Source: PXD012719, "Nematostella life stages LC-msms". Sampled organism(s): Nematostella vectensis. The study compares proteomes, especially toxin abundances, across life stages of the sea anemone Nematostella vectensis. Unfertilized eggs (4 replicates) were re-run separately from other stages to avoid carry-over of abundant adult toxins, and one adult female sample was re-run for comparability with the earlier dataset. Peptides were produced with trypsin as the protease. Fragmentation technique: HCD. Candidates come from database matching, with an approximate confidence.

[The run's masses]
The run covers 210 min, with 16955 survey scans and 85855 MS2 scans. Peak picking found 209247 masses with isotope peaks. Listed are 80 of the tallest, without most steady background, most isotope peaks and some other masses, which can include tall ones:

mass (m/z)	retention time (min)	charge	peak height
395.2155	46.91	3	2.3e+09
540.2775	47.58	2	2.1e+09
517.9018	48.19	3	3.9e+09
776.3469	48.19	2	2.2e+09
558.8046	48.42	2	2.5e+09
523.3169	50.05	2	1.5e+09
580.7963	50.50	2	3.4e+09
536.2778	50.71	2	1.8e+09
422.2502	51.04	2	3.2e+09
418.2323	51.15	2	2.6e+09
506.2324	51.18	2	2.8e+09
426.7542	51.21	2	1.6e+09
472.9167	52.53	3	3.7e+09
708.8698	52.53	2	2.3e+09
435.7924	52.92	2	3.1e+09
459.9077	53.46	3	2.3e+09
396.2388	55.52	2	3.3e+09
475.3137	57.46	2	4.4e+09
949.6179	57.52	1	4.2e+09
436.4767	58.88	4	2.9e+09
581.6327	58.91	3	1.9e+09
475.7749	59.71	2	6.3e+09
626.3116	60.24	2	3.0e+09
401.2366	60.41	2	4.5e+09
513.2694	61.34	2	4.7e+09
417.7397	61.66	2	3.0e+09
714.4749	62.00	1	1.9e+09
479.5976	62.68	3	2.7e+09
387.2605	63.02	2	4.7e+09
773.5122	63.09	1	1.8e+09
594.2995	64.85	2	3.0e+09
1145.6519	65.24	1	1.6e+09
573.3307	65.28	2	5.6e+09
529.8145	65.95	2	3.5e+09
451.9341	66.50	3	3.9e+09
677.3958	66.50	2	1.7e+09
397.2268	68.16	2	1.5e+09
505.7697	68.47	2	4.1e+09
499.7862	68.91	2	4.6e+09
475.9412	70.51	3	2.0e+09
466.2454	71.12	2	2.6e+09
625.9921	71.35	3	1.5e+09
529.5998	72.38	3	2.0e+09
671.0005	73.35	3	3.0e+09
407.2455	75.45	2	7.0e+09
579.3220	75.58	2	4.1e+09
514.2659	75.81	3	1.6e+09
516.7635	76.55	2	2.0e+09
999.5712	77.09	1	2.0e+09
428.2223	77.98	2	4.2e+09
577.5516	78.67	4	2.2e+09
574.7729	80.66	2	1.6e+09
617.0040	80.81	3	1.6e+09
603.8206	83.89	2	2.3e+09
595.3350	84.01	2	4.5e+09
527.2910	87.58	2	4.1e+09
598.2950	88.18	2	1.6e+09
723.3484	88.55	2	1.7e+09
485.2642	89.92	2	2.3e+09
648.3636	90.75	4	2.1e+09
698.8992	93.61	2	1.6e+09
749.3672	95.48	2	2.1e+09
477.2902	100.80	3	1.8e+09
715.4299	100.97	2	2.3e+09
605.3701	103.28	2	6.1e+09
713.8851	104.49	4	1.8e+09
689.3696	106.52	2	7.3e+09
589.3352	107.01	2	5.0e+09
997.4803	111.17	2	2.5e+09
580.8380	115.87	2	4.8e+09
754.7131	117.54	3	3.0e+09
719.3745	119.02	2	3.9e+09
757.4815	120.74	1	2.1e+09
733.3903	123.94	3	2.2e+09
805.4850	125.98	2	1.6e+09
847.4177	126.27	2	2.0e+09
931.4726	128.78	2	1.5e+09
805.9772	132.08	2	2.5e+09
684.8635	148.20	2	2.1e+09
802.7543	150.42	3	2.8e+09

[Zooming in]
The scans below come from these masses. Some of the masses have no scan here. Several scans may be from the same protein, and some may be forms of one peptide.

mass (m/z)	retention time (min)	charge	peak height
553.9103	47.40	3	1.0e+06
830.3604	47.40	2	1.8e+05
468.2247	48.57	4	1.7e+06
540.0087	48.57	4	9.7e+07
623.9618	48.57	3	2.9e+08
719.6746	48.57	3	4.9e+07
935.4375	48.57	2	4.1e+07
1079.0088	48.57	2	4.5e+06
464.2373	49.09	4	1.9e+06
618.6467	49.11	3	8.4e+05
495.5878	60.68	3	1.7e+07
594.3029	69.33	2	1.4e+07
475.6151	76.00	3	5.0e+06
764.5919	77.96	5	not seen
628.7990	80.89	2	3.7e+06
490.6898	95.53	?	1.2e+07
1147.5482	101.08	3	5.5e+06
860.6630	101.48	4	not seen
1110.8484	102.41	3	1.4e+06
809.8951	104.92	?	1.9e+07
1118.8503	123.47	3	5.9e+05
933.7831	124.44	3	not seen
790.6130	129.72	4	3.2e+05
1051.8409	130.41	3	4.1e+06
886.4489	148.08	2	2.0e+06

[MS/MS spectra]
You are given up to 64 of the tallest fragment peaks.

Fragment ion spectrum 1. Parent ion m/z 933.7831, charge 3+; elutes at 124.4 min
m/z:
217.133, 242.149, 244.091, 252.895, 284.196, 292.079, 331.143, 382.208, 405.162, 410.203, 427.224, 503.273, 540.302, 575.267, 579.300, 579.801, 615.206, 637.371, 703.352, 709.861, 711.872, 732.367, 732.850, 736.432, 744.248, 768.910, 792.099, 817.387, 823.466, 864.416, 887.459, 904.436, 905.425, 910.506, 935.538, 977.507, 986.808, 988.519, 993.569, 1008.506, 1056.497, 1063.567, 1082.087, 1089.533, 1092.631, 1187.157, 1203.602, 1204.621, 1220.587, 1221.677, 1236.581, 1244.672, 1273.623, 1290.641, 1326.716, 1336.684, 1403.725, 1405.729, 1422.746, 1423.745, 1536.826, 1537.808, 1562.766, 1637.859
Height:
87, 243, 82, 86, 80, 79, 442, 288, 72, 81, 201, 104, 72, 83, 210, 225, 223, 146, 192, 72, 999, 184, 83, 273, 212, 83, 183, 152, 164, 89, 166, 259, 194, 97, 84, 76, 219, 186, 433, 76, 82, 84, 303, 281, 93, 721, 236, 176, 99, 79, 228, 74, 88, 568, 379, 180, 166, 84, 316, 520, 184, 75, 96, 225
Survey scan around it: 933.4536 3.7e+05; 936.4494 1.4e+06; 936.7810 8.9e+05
What it could be:
1. SGPFGQIFRPDNFVFGQSGAGNNWAK selected as M+1: 35%
2. SGPFGQ[+0.9840]IFRPDNFVFGQSGAGNNWAK: 15%
3. something else: 50%
The 1 Da shift has two readings: isotope or deamidation.
Labelled peaks, assuming the first:
| m/z | ion |
|---|---|
| 732.367 | b13^2+ |
| 732.850 | y14-H2O^2+ |
| 817.387 | y8 |
| 904.436 | y9 |
| 1056.497 | y19^2+ |
| 1236.581 | y12 |
| 1562.766 | b14 |

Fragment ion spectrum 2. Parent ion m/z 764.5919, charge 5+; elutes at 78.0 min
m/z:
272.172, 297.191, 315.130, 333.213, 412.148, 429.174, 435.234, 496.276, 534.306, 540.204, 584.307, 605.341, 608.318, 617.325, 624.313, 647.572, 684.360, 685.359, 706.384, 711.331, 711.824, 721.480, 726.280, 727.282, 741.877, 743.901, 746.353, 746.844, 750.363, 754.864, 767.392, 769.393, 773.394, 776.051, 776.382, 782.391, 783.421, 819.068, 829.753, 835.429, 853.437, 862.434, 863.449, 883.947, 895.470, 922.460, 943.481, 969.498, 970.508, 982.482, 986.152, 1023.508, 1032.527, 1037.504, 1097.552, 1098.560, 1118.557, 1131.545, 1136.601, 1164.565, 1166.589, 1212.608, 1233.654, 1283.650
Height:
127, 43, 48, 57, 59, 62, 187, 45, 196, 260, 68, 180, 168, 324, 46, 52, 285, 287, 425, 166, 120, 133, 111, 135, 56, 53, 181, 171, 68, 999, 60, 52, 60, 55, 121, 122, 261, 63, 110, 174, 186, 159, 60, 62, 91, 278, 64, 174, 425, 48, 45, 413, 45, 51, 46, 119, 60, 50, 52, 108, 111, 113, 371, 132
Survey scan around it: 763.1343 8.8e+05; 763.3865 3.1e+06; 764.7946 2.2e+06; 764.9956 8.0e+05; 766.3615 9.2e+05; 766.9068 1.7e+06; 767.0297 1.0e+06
What it could be:
1. LQQQAQHPETIIQGGHPYPHAPGVPLTSETAVYPR selected as M+1: 75%
2. something else: 25%
Labelled peaks:
| m/z | ion |
|---|---|
| 272.172 | y2 |
| 435.234 | y3 |
| 534.306 | y4 |
| 605.341 | y5 |
| 608.318 | y11-H2O^2+ |
| 617.325 | y11^2+ |
| 685.359 | b12-H2O^2+ |
| 706.384 | y6 |
| 743.901 | y14^2+ |
| 835.429 | y7 |
| 862.434 | b24^3+ |
| 883.947 | b16^2+ |
| 922.460 | y8 |
| 969.498 | y18-NH3^2+ |
| 1023.508 | y9 |
| 1136.601 | y10 |
| 1166.589 | b21^2+ |
| 1233.654 | y11 |

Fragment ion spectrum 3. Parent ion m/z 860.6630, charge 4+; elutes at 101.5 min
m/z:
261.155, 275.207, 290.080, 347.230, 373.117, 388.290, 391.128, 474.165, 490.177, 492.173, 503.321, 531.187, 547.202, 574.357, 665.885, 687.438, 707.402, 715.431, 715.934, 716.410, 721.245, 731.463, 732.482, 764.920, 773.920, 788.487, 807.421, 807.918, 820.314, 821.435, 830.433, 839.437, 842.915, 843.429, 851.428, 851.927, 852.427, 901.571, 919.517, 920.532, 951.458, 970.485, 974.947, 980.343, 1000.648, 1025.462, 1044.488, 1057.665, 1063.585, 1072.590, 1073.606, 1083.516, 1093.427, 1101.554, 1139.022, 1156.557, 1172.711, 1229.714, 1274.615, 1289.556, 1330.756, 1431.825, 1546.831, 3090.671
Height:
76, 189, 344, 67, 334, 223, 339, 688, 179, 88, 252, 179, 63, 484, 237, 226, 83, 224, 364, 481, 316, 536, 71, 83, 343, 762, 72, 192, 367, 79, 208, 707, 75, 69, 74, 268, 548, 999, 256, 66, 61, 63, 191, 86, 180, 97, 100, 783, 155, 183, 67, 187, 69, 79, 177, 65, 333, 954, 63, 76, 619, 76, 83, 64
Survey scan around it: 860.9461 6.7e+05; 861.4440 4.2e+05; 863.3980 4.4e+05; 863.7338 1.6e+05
What it could be:
1. KEAESC[+57.0215]DC[+57.0215]IQGFQLTHSLGGGTGSGMGTLLISK: 45%
2. KEAESC[+57.0215]DC[+57.0215]LQGFQLTHSLGGGTGSGMGTLLISK: 45%
These differ only by I and L, which have the same mass.
Labelled peaks, assuming the first:
| m/z | ion |
|---|---|
| 347.230 | y3 |
| 731.463 | y7 |
| 820.314 | b7 |
| 919.517 | y9 |
| 980.343 | b8 |
| 1063.585 | y11 |
| 1093.427 | b9 |
| 1101.554 | y23-NH3^2+ |
| 1289.556 | b25^2+ |

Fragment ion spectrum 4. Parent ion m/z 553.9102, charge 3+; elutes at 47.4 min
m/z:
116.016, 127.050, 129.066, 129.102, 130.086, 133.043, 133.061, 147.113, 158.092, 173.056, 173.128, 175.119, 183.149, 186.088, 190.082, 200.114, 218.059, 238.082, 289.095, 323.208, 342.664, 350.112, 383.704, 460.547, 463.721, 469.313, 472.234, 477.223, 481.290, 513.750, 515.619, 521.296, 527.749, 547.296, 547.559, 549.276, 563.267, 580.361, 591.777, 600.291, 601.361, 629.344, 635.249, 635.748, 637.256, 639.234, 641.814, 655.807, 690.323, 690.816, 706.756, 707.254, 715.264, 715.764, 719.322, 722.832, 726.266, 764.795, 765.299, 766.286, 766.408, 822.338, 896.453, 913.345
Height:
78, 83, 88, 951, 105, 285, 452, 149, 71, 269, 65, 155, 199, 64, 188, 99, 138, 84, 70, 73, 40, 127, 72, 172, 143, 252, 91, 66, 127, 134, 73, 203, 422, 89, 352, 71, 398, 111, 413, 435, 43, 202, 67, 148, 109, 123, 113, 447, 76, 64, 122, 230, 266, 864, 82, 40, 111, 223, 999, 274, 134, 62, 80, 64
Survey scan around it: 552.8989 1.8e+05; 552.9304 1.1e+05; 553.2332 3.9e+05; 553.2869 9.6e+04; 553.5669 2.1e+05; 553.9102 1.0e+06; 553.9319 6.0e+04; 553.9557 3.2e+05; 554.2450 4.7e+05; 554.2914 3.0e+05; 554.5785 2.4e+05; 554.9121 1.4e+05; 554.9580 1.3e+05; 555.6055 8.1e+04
What it could be:
1. MREIVHC[+57.0215]QAGQC[+57.0215]GN: 99%
Labelled peaks:
| m/z | ion |
|---|---|
| 133.043 | imm(C(cam)) |
| 133.061 | y1 |
| 173.056 | y2-NH3 |
| 190.082 | y2 |
| 350.112 | y3 |
| 383.704 | b6^2+ |
| 463.721 | b7^2+ |
| 527.749 | b8^2+ |
| 563.267 | b9^2+ |
| 591.777 | b10^2+ |
| 629.344 | b5 |
| 655.807 | b11^2+ |
| 766.408 | b6 |

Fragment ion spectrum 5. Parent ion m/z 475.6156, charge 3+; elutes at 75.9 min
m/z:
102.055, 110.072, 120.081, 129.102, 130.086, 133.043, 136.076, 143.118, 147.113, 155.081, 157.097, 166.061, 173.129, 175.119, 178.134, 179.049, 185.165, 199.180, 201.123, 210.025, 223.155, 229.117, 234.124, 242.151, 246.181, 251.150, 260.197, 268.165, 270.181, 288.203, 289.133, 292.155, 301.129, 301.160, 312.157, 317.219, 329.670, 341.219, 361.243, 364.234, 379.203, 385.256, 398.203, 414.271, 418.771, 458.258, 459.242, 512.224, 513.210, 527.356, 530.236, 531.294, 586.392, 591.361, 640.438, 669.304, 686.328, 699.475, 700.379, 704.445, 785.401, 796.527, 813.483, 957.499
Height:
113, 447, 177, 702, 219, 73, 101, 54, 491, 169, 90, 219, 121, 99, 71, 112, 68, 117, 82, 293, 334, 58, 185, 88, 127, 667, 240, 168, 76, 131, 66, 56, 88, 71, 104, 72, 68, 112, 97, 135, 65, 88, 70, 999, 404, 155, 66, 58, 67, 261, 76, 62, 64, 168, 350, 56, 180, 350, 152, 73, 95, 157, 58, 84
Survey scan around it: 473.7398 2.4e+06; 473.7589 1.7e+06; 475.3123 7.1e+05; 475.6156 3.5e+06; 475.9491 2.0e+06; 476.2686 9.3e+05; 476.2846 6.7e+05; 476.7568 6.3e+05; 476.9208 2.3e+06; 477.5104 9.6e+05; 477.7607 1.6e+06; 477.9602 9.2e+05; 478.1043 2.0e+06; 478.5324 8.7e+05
What it could be:
1. C[+57.0215]KPGSVGVLLPGLK: 99%
Labelled peaks:
| m/z | ion |
|---|---|
| 129.102 | y1-H2O |
| 130.086 | y1-NH3 |
| 133.043 | a1 |
| 147.113 | y1 |
| 260.197 | y2 |
| 268.165 | int(LPG) |
| 270.181 | int(GVL) |
| 289.133 | b2 |
| 317.219 | y3 |
| 398.203 | int(PGSVG) |
| 414.271 | y4 |
| 512.224 | b5-H2O |
| 513.210 | b5-NH3 |
| 527.356 | y5 |
| 530.236 | b5 |
| 640.438 | y6 |
| 669.304 | b7-NH3 |
| 686.328 | b7 |
| 785.401 | b8 |
| 796.527 | y8 |

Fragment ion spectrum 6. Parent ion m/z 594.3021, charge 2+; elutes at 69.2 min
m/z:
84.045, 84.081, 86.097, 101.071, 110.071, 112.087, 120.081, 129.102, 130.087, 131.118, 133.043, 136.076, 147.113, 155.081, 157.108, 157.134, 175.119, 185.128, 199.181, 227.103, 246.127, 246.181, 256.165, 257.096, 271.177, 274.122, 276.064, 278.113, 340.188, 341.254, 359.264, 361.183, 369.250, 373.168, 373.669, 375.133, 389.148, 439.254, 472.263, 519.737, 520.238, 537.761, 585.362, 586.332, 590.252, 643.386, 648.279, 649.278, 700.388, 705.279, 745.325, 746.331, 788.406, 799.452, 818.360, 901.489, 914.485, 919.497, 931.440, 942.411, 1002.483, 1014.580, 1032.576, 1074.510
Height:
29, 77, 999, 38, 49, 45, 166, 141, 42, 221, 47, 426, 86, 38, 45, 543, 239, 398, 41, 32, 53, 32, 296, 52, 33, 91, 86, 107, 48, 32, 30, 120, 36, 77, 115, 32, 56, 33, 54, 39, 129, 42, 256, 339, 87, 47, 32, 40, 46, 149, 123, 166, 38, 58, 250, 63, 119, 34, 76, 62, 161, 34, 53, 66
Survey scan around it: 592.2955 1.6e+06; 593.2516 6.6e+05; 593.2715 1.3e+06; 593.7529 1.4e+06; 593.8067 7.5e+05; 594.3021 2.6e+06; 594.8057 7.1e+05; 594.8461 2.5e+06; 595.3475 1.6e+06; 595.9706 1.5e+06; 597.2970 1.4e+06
What it could be:
1. IC[+57.0215]DVDPELVK: 99%
Labelled peaks:
| m/z | ion |
|---|---|
| 84.045 | imm(E-H2O) |
| 84.081 | imm(K-NH3) |
| 86.097 | imm(L/I) |
| 129.102 | y1-H2O |
| 130.087 | y1-NH3 |
| 133.043 | imm(C(cam)) |
| 147.113 | y1 |
| 246.127 | a2 |
| 246.181 | y2 |
| 274.122 | b2 |
| 340.188 | int(PEL) |
| 341.254 | y3-H2O |
| 359.264 | y3 |
| 375.133 | int(C[+57.0215]DV) |
| 389.148 | b3 |
| 439.254 | int(PELV) |
| 537.761 | y9^2+ |
| 585.362 | y5 |
| 700.388 | y6 |
| 799.452 | y7 |
| 914.485 | y8 |
| 1074.510 | y9 |

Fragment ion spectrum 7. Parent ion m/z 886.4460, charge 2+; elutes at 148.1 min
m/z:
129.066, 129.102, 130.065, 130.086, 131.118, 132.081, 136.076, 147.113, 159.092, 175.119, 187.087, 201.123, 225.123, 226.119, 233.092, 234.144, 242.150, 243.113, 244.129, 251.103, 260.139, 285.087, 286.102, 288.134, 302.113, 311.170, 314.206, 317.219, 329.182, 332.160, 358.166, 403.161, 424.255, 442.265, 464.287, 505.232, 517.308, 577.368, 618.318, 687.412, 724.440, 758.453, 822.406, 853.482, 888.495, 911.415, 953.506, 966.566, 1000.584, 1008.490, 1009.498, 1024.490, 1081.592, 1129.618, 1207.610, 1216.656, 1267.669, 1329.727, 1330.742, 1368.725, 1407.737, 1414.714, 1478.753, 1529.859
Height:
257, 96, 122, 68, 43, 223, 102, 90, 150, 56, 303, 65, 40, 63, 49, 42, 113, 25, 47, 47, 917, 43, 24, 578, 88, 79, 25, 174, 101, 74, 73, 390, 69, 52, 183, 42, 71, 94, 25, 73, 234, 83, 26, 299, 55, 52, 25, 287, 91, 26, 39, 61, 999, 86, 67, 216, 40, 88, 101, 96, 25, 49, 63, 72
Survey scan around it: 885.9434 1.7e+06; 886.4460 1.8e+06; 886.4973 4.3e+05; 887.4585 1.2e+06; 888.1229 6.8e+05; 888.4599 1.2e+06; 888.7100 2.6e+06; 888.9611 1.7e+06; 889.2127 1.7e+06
What it could be: unidentified

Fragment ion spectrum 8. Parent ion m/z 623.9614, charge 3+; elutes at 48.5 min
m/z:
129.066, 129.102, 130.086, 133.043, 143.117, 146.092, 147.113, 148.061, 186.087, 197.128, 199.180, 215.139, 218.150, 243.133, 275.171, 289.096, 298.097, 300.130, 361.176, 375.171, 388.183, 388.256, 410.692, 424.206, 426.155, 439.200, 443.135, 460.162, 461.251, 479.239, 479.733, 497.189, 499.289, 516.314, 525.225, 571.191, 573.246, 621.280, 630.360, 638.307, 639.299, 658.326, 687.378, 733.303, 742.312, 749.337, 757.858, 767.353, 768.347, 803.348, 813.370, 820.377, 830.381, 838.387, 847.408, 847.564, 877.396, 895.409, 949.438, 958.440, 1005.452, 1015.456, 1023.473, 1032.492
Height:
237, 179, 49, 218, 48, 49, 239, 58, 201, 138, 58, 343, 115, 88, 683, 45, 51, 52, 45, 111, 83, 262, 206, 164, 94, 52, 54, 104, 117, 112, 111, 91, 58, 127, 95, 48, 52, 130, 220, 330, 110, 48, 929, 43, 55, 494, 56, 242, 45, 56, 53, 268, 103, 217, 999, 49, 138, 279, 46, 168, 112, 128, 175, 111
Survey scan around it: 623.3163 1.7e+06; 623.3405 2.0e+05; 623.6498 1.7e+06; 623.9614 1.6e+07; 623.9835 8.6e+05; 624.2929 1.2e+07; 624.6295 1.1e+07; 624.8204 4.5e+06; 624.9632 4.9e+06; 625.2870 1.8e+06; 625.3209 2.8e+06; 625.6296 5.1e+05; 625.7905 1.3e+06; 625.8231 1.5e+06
What it could be:
1. EIVHC[+57.0215]QAGQC[+57.0215]GNQIGAK: 99%
Labelled peaks:
| m/z | ion |
|---|---|
| 129.066 | int(AG) |
| 129.102 | y1-H2O |
| 130.086 | y1-NH3 |
| 133.043 | imm(C(cam)) |
| 147.113 | y1 |
| 186.087 | int(GQ) |
| 215.139 | a2 |
| 218.150 | y2 |
| 243.133 | b2 |
| 275.171 | y3 |
| 289.096 | int(C[+57.0215]Q) |
| 298.097 | int(HC[+57.0215]) |
| 300.130 | int(GNQ) |
| 375.171 | b6-H2O^2+ |
| 388.256 | y4 |
| 410.692 | b7-H2O^2+ |
| 424.206 | y8^2+ |
| 426.155 | int(HC[+57.0215]Q) |
| 439.200 | b8-H2O^2+ |
| 460.162 | int(QC[+57.0215]GN) |
| 461.251 | b4-H2O |
| 497.189 | int(HC[+57.0215]QA) |
| 499.289 | y5-NH3 |
| 516.314 | y5 |
| 525.225 | int(VHC[+57.0215]Q) |
| 621.280 | b5-H2O |
| 630.360 | y6 |
| 687.378 | y7 |
| 733.303 | b13-NH3^2+ |
| 749.337 | b6-H2O |
| 767.353 | b6 |
| 820.377 | b7-H2O |
| 830.381 | y8-NH3 |
| 838.387 | b7 |
| 847.408 | y8 |
| 877.396 | b8-H2O |
| 895.409 | b8 |
| 958.440 | y9-NH3 |
| 1005.452 | b9-H2O |
| 1015.456 | y10-NH3 |
| 1023.473 | b9 |
| 1032.492 | y10 |

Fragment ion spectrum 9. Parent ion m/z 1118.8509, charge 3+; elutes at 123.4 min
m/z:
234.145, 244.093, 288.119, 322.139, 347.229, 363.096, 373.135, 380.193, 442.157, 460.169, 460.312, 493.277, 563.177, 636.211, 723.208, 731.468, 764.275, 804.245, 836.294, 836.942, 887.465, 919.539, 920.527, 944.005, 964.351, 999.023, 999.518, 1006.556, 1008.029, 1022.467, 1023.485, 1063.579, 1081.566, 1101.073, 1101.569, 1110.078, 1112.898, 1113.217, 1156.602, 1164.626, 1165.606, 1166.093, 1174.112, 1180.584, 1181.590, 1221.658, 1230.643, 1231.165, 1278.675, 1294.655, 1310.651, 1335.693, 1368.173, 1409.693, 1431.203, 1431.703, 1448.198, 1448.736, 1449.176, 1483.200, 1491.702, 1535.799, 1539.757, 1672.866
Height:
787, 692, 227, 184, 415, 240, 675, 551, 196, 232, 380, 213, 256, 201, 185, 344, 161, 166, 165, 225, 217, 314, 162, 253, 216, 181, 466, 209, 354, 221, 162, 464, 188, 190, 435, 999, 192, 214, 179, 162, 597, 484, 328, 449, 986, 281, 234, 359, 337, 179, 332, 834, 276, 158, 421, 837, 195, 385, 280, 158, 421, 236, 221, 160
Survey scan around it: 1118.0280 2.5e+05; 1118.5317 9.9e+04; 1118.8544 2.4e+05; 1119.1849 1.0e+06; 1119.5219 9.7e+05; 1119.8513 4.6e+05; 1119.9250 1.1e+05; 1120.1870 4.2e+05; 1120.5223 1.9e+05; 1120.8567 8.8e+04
What it could be:
1. [+43.0058]-EAESC[+57.0215]DC[+57.0215]IQGFQLTHSLGGGTGSGMGTLLISK: 40%
2. [+43.0058]-EAESC[+57.0215]DC[+57.0215]LQGFQLTHSLGGGTGSGMGTLLISK: 40%
3. something else: 20%
These differ only by I and L, which have the same mass.
Labelled peaks, assuming the first:
| m/z | ion |
|---|---|
| 234.145 | y2 |
| 244.093 | b2 |
| 288.119 | int(AES) |
| 347.229 | y3 |
| 363.096 | int(SC[+57.0215]D) |
| 373.135 | b3 |
| 442.157 | b4-H2O |
| 460.169 | b4 |
| 460.312 | y4 |
| 731.468 | y7 |
| 836.942 | y18^2+ |
| 887.465 | y19^2+ |
| 919.539 | y9 |
| 944.005 | y20^2+ |
| 999.023 | y21-H2O^2+ |
| 999.518 | y21-NH3^2+ |
| 1006.556 | y10 |
| 1008.029 | y21^2+ |
| 1063.579 | y11 |
| 1081.566 | y22^2+ |
| 1101.073 | y23-H2O^2+ |
| 1101.569 | y23-NH3^2+ |
| 1110.078 | y23^2+ |
| 1164.626 | y12 |
| 1165.606 | y24-NH3^2+ |
| 1174.112 | y24^2+ |
| 1221.658 | y13 |
| 1230.643 | y25^2+ |
| 1278.675 | y14 |
| 1310.651 | y26^2+ |
| 1335.693 | y15 |
| 1368.173 | y27^2+ |
| 1448.198 | y28^2+ |
| 1483.200 | y29-NH3^2+ |
| 1491.702 | y29^2+ |
| 1535.799 | y17 |
| 1672.866 | y18 |

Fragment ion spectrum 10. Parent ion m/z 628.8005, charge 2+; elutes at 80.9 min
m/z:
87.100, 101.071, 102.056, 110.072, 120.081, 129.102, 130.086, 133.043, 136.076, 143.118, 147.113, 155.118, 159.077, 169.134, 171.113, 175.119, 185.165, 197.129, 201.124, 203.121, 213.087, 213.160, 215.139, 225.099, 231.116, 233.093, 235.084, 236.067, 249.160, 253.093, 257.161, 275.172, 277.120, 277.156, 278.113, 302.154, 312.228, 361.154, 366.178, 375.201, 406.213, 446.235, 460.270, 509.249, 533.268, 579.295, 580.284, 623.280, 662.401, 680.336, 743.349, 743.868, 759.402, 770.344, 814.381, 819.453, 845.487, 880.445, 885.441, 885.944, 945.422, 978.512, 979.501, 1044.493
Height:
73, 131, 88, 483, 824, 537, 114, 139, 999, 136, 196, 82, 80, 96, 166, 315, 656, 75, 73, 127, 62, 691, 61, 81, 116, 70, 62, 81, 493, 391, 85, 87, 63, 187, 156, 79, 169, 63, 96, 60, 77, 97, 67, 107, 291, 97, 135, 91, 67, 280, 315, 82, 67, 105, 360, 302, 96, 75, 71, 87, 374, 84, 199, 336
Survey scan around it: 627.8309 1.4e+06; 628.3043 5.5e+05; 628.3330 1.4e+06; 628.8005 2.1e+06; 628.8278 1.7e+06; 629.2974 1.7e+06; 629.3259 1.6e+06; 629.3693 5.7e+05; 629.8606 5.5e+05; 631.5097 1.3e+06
What it could be:
1. YNC[+57.0215]PYVWVR: 95%
Labelled peaks:
| m/z | ion |
|---|---|
| 133.043 | imm(C(cam)) |
| 136.076 | imm(Y) |
| 175.119 | y1 |
| 257.161 | y2-NH3 |
| 278.113 | b2 |
| 460.270 | y3 |
| 819.453 | y6 |
| 979.501 | y7 |

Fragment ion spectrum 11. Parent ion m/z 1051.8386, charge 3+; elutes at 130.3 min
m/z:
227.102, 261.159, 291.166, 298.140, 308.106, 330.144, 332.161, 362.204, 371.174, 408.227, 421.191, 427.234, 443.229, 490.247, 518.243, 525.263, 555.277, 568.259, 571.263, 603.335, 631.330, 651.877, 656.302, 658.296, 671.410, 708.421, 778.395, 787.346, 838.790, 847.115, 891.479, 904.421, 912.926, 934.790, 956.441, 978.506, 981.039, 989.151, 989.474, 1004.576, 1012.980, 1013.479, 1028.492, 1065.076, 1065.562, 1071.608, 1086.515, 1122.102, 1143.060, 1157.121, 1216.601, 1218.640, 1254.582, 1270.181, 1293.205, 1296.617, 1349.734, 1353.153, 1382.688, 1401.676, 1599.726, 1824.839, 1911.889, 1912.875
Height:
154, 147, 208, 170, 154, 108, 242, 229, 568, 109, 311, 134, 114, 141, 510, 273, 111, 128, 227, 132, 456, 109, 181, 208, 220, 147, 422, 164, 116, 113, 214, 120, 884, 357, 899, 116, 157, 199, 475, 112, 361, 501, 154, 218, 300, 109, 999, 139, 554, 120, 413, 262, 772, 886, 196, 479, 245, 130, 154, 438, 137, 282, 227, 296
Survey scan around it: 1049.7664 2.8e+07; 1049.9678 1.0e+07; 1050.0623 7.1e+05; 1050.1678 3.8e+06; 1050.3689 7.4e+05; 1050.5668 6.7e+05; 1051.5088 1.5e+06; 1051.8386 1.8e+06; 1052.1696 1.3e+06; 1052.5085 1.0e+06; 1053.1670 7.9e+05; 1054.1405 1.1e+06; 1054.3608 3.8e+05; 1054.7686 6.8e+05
What it could be:
1. VSYPLC[+57.0215]FIFISPQGC[+57.0215]KPELQMMYAGSK selected as M+2: 99%
Labelled peaks:
| m/z | ion |
|---|---|
| 227.102 | int(PE) |
| 261.159 | int(FI) |
| 291.166 | y3 |
| 308.106 | int(C[+57.0215]F) |
| 332.161 | b3-H2O |
| 362.204 | y4 |
| 371.174 | int(PLC[+57.0215]) |
| 408.227 | int(FIF) |
| 421.191 | int(LC[+57.0215]F) |
| 518.243 | int(PLC[+57.0215]F) |
| 525.263 | y5 |
| 568.259 | int(C[+57.0215]FIF) |
| 571.263 | int(PQGC[+57.0215]K) |
| 631.330 | int(PLC[+57.0215]FI) |
| 656.302 | y6 |
| 778.395 | int(PLC[+57.0215]FIF) |
| 787.346 | y7 |
| 904.421 | y16-NH3^2+ |
| 912.926 | y16^2+ |
| 934.790 | y24^3+ |
| 956.441 | y17^2+ |
| 989.474 | b17-NH3^2+ |
| 1012.980 | y18^2+ |
| 1013.479 | y18^2+ isotope |
| 1028.492 | y9 |
| 1086.515 | y19^2+ |
| 1143.060 | y20^2+ |
| 1216.601 | y21^2+ |
| 1254.582 | y11 |
| 1296.617 | y22^2+ |
| 1353.153 | y23^2+ |
| 1382.688 | y12 |
| 1401.676 | y24^2+ |
| 1599.726 | y14 |
| 1824.839 | y16 |
| 1911.889 | y17 |

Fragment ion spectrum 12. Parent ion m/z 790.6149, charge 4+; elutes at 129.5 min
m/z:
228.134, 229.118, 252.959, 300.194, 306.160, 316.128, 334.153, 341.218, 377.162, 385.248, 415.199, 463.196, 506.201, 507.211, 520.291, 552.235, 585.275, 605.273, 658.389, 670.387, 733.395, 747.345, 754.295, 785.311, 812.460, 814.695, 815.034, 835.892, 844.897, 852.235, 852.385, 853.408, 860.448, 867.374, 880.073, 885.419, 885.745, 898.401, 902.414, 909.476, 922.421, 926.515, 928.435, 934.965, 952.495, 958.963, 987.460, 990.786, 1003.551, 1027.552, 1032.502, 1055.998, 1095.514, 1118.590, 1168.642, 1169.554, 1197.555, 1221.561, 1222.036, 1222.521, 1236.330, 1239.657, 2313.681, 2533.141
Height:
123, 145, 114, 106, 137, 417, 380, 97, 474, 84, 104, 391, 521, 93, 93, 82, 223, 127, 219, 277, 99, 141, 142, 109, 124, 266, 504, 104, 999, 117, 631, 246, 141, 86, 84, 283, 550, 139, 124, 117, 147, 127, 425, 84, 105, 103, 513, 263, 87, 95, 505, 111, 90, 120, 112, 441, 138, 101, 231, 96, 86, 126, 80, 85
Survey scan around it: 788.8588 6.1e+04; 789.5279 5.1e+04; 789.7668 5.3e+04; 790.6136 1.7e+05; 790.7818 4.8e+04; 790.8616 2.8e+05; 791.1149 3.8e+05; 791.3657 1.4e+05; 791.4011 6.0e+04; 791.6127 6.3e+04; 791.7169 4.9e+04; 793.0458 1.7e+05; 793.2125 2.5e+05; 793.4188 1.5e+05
What it could be:
1. [+43.0058]-FWEVISDEHGIDPTGTYHGDSDLQLER: 65%
2. something else: 35%
Labelled peaks:
| m/z | ion |
|---|---|
| 229.118 | int(EV) |
| 300.194 | int(VIS) |
| 316.128 | int(WE) |
| 377.162 | b2 |
| 415.199 | int(WEV) |
| 506.201 | b3 |
| 585.275 | y10^2+ |
| 605.273 | b4 |
| 658.389 | y5 |
| 747.345 | y20^3+ |
| 814.695 | y22^3+ |
| 815.034 | y22^3+ isotope |
| 835.892 | y15-H2O^2+ |
| 844.897 | y15^2+ |
| 852.385 | y23^3+ |
| 860.448 | y7 |
| 885.419 | y24^3+ |
| 902.414 | y16^2+ |
| 928.435 | y25^3+ |
| 958.963 | y17^2+ |
| 987.460 | y18^2+ |
| 1032.502 | y9 |
| 1055.998 | y19^2+ |
| 1169.554 | y10 |
| 1221.561 | y22^2+ |

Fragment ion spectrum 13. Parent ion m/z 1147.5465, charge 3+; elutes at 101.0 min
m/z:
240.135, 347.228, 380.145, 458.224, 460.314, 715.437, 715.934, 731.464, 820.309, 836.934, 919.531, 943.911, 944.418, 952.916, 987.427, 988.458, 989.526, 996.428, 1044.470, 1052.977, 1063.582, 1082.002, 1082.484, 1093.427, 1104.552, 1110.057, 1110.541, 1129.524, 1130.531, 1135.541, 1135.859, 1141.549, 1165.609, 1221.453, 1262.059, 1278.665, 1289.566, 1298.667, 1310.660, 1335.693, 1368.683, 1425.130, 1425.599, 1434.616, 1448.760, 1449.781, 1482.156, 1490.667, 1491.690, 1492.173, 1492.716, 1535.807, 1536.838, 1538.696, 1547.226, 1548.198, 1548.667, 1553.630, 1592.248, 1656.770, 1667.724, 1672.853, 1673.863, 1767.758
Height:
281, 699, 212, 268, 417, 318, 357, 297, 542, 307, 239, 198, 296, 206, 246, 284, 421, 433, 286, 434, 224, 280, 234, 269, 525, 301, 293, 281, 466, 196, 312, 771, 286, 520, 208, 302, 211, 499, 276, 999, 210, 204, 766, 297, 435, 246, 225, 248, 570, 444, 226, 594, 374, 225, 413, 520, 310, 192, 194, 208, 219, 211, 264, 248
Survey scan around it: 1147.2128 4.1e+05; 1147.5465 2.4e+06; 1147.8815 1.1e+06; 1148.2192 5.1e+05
What it could be:
1. KEAESC[+57.0215]DC[+57.0215]IQGFQLTHSLGGGTGSGMGTLLISK selected as M+1: 50%
2. KEAESC[+57.0215]DC[+57.0215]LQGFQLTHSLGGGTGSGMGTLLISK selected as M+1: 50%
These differ only by I and L, which have the same mass.
Labelled peaks, assuming the first:
| m/z | ion |
|---|---|
| 240.135 | b2-H2O |
| 347.228 | y3 |
| 458.224 | b4 |
| 460.314 | y4 |
| 731.464 | y7 |
| 820.309 | b7 |
| 836.934 | y18^2+ |
| 919.531 | y9 |
| 943.911 | b16-H2O^2+ |
| 944.418 | b16-NH3^2+ |
| 952.916 | b16^2+ |
| 987.427 | b17-H2O^2+ |
| 989.526 | y10-NH3 |
| 996.428 | b17^2+ |
| 1044.470 | b18-NH3^2+ |
| 1052.977 | b18^2+ |
| 1063.582 | y11 |
| 1093.427 | b9 |
| 1110.057 | y23^2+ |
| 1141.549 | precursor-NH3^3+ |
| 1165.609 | y24-NH3^2+ |
| 1278.665 | y14 |
| 1289.566 | b25^2+ |
| 1310.660 | y26^2+ |
| 1335.693 | y15 |
| 1425.130 | b28-H2O^2+ |
| 1425.599 | b12 |
| 1448.760 | y16 |
| 1482.156 | b29-NH3^2+ |
| 1490.667 | b29^2+ |
| 1491.690 | y29^2+ |
| 1535.807 | y17 |
| 1538.696 | b30-NH3^2+ |
| 1547.226 | b30^2+ |
| 1553.630 | b13 |
| 1672.853 | y18 |
| 1673.863 | y18 isotope |
| 1767.758 | b15 |

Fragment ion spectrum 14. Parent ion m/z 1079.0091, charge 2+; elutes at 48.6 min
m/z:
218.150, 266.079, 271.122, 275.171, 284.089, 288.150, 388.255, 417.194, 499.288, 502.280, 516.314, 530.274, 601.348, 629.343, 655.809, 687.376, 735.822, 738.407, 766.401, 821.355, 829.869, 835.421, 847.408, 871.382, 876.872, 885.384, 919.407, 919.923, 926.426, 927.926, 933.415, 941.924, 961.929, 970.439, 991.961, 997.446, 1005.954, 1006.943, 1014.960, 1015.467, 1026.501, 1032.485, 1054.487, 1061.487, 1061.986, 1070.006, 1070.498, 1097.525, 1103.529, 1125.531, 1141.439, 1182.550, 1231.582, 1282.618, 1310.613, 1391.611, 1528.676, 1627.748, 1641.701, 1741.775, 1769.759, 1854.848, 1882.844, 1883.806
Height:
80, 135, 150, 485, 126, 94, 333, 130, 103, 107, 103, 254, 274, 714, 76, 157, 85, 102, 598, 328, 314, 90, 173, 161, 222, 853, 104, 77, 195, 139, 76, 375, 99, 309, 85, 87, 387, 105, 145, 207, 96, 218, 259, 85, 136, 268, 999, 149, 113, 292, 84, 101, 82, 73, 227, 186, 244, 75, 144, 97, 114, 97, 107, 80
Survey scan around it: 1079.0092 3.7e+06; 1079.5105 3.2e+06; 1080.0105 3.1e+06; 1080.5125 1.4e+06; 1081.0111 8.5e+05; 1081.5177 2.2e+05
Against scan 8, the neutral mass is about 287.14 Da heavier. Shared peaks include scan 8's y2, y3, y4, y5, y7, y8 and y10. Moved by the same mass: that scan's b2 to 530.274 (b4 here), b6 to 1054.487 (b8 here), b7 to 1125.531 (b9 here), b8 to 1182.550 (b10 here), b9 to 1310.613 (b11 here).
What it could be:
1. MREIVHC[+57.0215]QAGQC[+57.0215]GNQIGAK: 99%
Labelled peaks:
| m/z | ion |
|---|---|
| 218.150 | y2 |
| 271.122 | b2-NH3 |
| 275.171 | y3 |
| 288.150 | b2 |
| 388.255 | y4 |
| 417.194 | b3 |
| 499.288 | y5-NH3 |
| 502.280 | a4 |
| 516.314 | y5 |
| 530.274 | b4 |
| 601.348 | a5 |
| 629.343 | b5 |
| 655.809 | b11^2+ |
| 687.376 | y7 |
| 735.822 | b12^2+ |
| 738.407 | a6 |
| 766.401 | b6 |
| 821.355 | b14^2+ |
| 847.408 | y8 |
| 876.872 | b15-NH3^2+ |
| 885.384 | b15^2+ |
| 926.426 | b7 |
| 933.415 | b16-NH3^2+ |
| 941.924 | b16^2+ |
| 961.929 | b17-NH3^2+ |
| 970.439 | b17^2+ |
| 997.446 | b18-NH3^2+ |
| 1005.954 | b18^2+ |
| 1015.467 | y10-NH3 |
| 1026.501 | a8 |
| 1032.485 | y10 |
| 1054.487 | b8 |
| 1070.006 | precursor-H2O^2+ |
| 1070.498 | precursor-NH3^2+ |
| 1103.529 | y11 |
| 1125.531 | b9 |
| 1182.550 | b10 |
| 1231.582 | y12 |
| 1282.618 | a11 |
| 1310.613 | b11 |
| 1391.611 | y13 |
| 1528.676 | y14 |
| 1627.748 | y15 |
| 1641.701 | b14 |
| 1741.775 | a15 |
| 1769.759 | b15 |
| 1854.848 | a16 |
| 1882.844 | b16 |

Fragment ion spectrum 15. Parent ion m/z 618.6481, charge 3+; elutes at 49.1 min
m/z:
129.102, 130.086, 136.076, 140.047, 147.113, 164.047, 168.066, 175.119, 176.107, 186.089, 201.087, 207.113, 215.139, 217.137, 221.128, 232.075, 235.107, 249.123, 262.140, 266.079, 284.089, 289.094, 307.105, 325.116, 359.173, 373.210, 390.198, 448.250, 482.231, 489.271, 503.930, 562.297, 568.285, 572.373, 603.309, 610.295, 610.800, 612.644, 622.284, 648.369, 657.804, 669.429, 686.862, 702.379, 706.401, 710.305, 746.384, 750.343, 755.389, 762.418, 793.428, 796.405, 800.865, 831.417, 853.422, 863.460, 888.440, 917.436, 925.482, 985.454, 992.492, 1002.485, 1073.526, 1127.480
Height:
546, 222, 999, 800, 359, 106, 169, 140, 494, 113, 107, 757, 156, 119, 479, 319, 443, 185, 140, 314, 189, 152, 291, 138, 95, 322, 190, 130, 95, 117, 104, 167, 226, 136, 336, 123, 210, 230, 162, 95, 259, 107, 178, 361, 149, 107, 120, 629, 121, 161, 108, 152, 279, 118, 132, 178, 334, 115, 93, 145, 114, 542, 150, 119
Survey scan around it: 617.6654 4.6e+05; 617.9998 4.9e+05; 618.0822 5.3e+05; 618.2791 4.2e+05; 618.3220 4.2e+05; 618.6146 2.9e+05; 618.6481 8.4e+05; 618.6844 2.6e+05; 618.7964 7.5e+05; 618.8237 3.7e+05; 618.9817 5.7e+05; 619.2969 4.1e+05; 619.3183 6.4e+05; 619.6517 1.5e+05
What it could be:
1. AC[+57.0215]IHTLTGHTNTVSSVR: 90%
Labelled peaks:
| m/z | ion |
|---|---|
| 175.119 | y1 |
| 232.075 | b2 |
| 390.198 | b7-H2O^2+ |
| 448.250 | y4 |
| 503.930 | y14^3+ |
| 612.644 | precursor-H2O^3+ |
| 648.369 | y6 |
| 686.862 | y13^2+ |
| 746.384 | y14-H2O^2+ |
| 755.389 | y14^2+ |
| 762.418 | y7 |
| 863.460 | y8 |

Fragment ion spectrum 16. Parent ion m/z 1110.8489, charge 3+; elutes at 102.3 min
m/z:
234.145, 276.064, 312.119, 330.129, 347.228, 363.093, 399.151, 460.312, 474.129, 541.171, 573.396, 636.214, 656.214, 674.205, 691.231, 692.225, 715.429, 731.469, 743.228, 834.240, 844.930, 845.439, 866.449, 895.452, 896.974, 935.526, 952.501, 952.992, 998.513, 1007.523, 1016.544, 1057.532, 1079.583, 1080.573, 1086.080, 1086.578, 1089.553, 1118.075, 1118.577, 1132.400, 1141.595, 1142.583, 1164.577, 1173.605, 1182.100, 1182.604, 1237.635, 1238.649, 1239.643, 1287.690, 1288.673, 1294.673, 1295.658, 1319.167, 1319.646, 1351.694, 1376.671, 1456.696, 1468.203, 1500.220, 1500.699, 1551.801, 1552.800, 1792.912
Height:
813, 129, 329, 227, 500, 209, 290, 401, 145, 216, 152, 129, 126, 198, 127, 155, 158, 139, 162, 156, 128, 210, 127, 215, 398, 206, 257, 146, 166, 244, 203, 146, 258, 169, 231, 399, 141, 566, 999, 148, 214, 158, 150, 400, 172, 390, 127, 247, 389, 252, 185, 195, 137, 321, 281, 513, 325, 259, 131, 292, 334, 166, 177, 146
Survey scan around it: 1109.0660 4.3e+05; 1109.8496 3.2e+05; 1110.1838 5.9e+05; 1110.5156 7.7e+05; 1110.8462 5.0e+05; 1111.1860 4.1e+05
What it could be:
1. EAESC[+57.0215]DC[+57.0215]IQGFQLTHSLGGGTGSGM[+15.9949]GTLLISK selected as M+3: 45%
2. EAESC[+57.0215]DC[+57.0215]LQGFQLTHSLGGGTGSGM[+15.9949]GTLLISK selected as M+3: 45%
These differ only by I and L, which have the same mass.
Labelled peaks, assuming the first:
| m/z | ion |
|---|---|
| 234.145 | y2 |
| 276.064 | int(C[+57.0215]D) |
| 312.119 | b3-H2O |
| 330.129 | b3 |
| 347.228 | y3 |
| 363.093 | int(SC[+57.0215]D) |
| 399.151 | b4-H2O |
| 460.312 | y4 |
| 573.396 | y5 |
| 674.205 | b6-H2O |
| 692.225 | b6 |
| 731.469 | y7 |
| 834.240 | b7-H2O |
| 844.930 | y18^2+ |
| 845.439 | y18^2+ isotope |
| 895.452 | y19^2+ |
| 935.526 | y9 |
| 1007.523 | y21-NH3^2+ |
| 1079.583 | y11 |
| 1080.573 | y22-H2O^2+ |
| 1086.080 | y23-CH4SO^2+ |
| 1086.578 | y23-CH4SO^2+ isotope |
| 1089.553 | y22^2+ |
| 1118.075 | y23^2+ |
| 1118.577 | y23^2+ isotope |
| 1132.400 | b10-H2O |
| 1173.605 | y24-NH3^2+ |
| 1182.100 | y24^2+ |
| 1182.604 | y24^2+ isotope |
| 1237.635 | y13 |
| 1238.649 | y25^2+ |
| 1287.690 | y15-CH4SO |
| 1294.673 | y14 |
| 1351.694 | y15 |
| 1551.801 | y17 |
| 1552.800 | y17 isotope |

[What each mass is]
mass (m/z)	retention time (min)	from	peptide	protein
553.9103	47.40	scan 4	MREIVHC[+57.0215]QAGQC[+57.0215]GN	Tubulin beta chain (A7S8I3)
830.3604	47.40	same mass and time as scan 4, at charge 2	MREIVHC[+57.0215]QAGQC[+57.0215]GN	Tubulin beta chain (A7S8I3)
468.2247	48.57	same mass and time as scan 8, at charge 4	EIVHC[+57.0215]QAGQC[+57.0215]GNQIGAK	Tubulin beta chain (A7S8I3)
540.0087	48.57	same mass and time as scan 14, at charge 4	MREIVHC[+57.0215]QAGQC[+57.0215]GNQIGAK	Tubulin beta chain (A7S8I3)
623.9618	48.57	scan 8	EIVHC[+57.0215]QAGQC[+57.0215]GNQIGAK	Tubulin beta chain (A7S8I3)
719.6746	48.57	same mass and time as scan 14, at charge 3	MREIVHC[+57.0215]QAGQC[+57.0215]GNQIGAK	Tubulin beta chain (A7S8I3)
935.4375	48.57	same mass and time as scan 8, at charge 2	EIVHC[+57.0215]QAGQC[+57.0215]GNQIGAK	Tubulin beta chain (A7S8I3)
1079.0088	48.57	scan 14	MREIVHC[+57.0215]QAGQC[+57.0215]GNQIGAK	Tubulin beta chain (A7S8I3)
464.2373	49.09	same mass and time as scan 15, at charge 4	AC[+57.0215]IHTLTGHTNTVSSVR	Pleiotropic regulator 1 (A7SSI1)
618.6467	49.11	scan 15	AC[+57.0215]IHTLTGHTNTVSSVR	Pleiotropic regulator 1 (A7SSI1)
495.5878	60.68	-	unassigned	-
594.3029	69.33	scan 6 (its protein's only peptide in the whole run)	IC[+57.0215]DVDPELVK	ADF-H domain-containing protein (A7STG9) (rests on one peptide)
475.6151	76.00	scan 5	C[+57.0215]KPGSVGVLLPGLK	Luciferin 4-monooxygenase (A7RP51)
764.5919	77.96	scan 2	LQQQAQHPETIIQGGHPYPHAPGVPLTSETAVYPR selected as M+1 (uncertain)	Pleiotropic regulator 1 (A7SSI1), if the peptide is right
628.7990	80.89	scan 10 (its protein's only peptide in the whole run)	YNC[+57.0215]PYVWVR	DUF7886 domain-containing protein (A7SM38) (rests on one peptide)
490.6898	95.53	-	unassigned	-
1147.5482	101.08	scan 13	KEAESC[+57.0215]DC[+57.0215]IQGFQLTHSLGGGTGSGMGTLLISK selected as M+1 (I or L uncertain)	Tubulin beta chain (A7S8I3)
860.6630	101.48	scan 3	KEAESC[+57.0215]DC[+57.0215]IQGFQLTHSLGGGTGSGMGTLLISK (I or L uncertain)	Tubulin beta chain (A7S8I3)
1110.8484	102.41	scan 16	EAESC[+57.0215]DC[+57.0215]IQGFQLTHSLGGGTGSGM[+15.9949]GTLLISK selected as M+3 (I or L uncertain)	Tubulin beta chain (A7S8I3)
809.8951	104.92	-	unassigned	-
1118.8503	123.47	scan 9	[+43.0058]-EAESC[+57.0215]DC[+57.0215]IQGFQLTHSLGGGTGSGMGTLLISK (only a guess)	Tubulin beta chain (A7S8I3), if the peptide is right
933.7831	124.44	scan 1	SGPFGQIFRPDNFVFGQSGAGNNWAK selected as M+1 (only a guess)	Tubulin beta chain (A7S8I3), if the peptide is right
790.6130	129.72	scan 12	[+43.0058]-FWEVISDEHGIDPTGTYHGDSDLQLER (uncertain)	Tubulin beta chain (A7S8I3), if the peptide is right
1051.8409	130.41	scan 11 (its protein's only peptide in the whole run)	VSYPLC[+57.0215]FIFISPQGC[+57.0215]KPELQMMYAGSK selected as M+2	ADF-H domain-containing protein (A7STG9) (rests on one peptide)
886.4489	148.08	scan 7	unassigned	-

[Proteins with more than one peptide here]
- Scans 3, 4, 8, 13, 14 and 16: 5 peptides of Tubulin beta chain (NEMVEDRAFT_v1g167737, A7S8I3). These scans cover residues 1-19 and 122-154 of its 446 residues. Scans 1, 9 and 12 may belong here too.
- Scans 6 and 11: 2 peptides of ADF-H domain-containing protein (NEMVEDRAFT_v1g174161, A7STG9). These scans cover residues 7-16 and 82-108 of its 142 residues.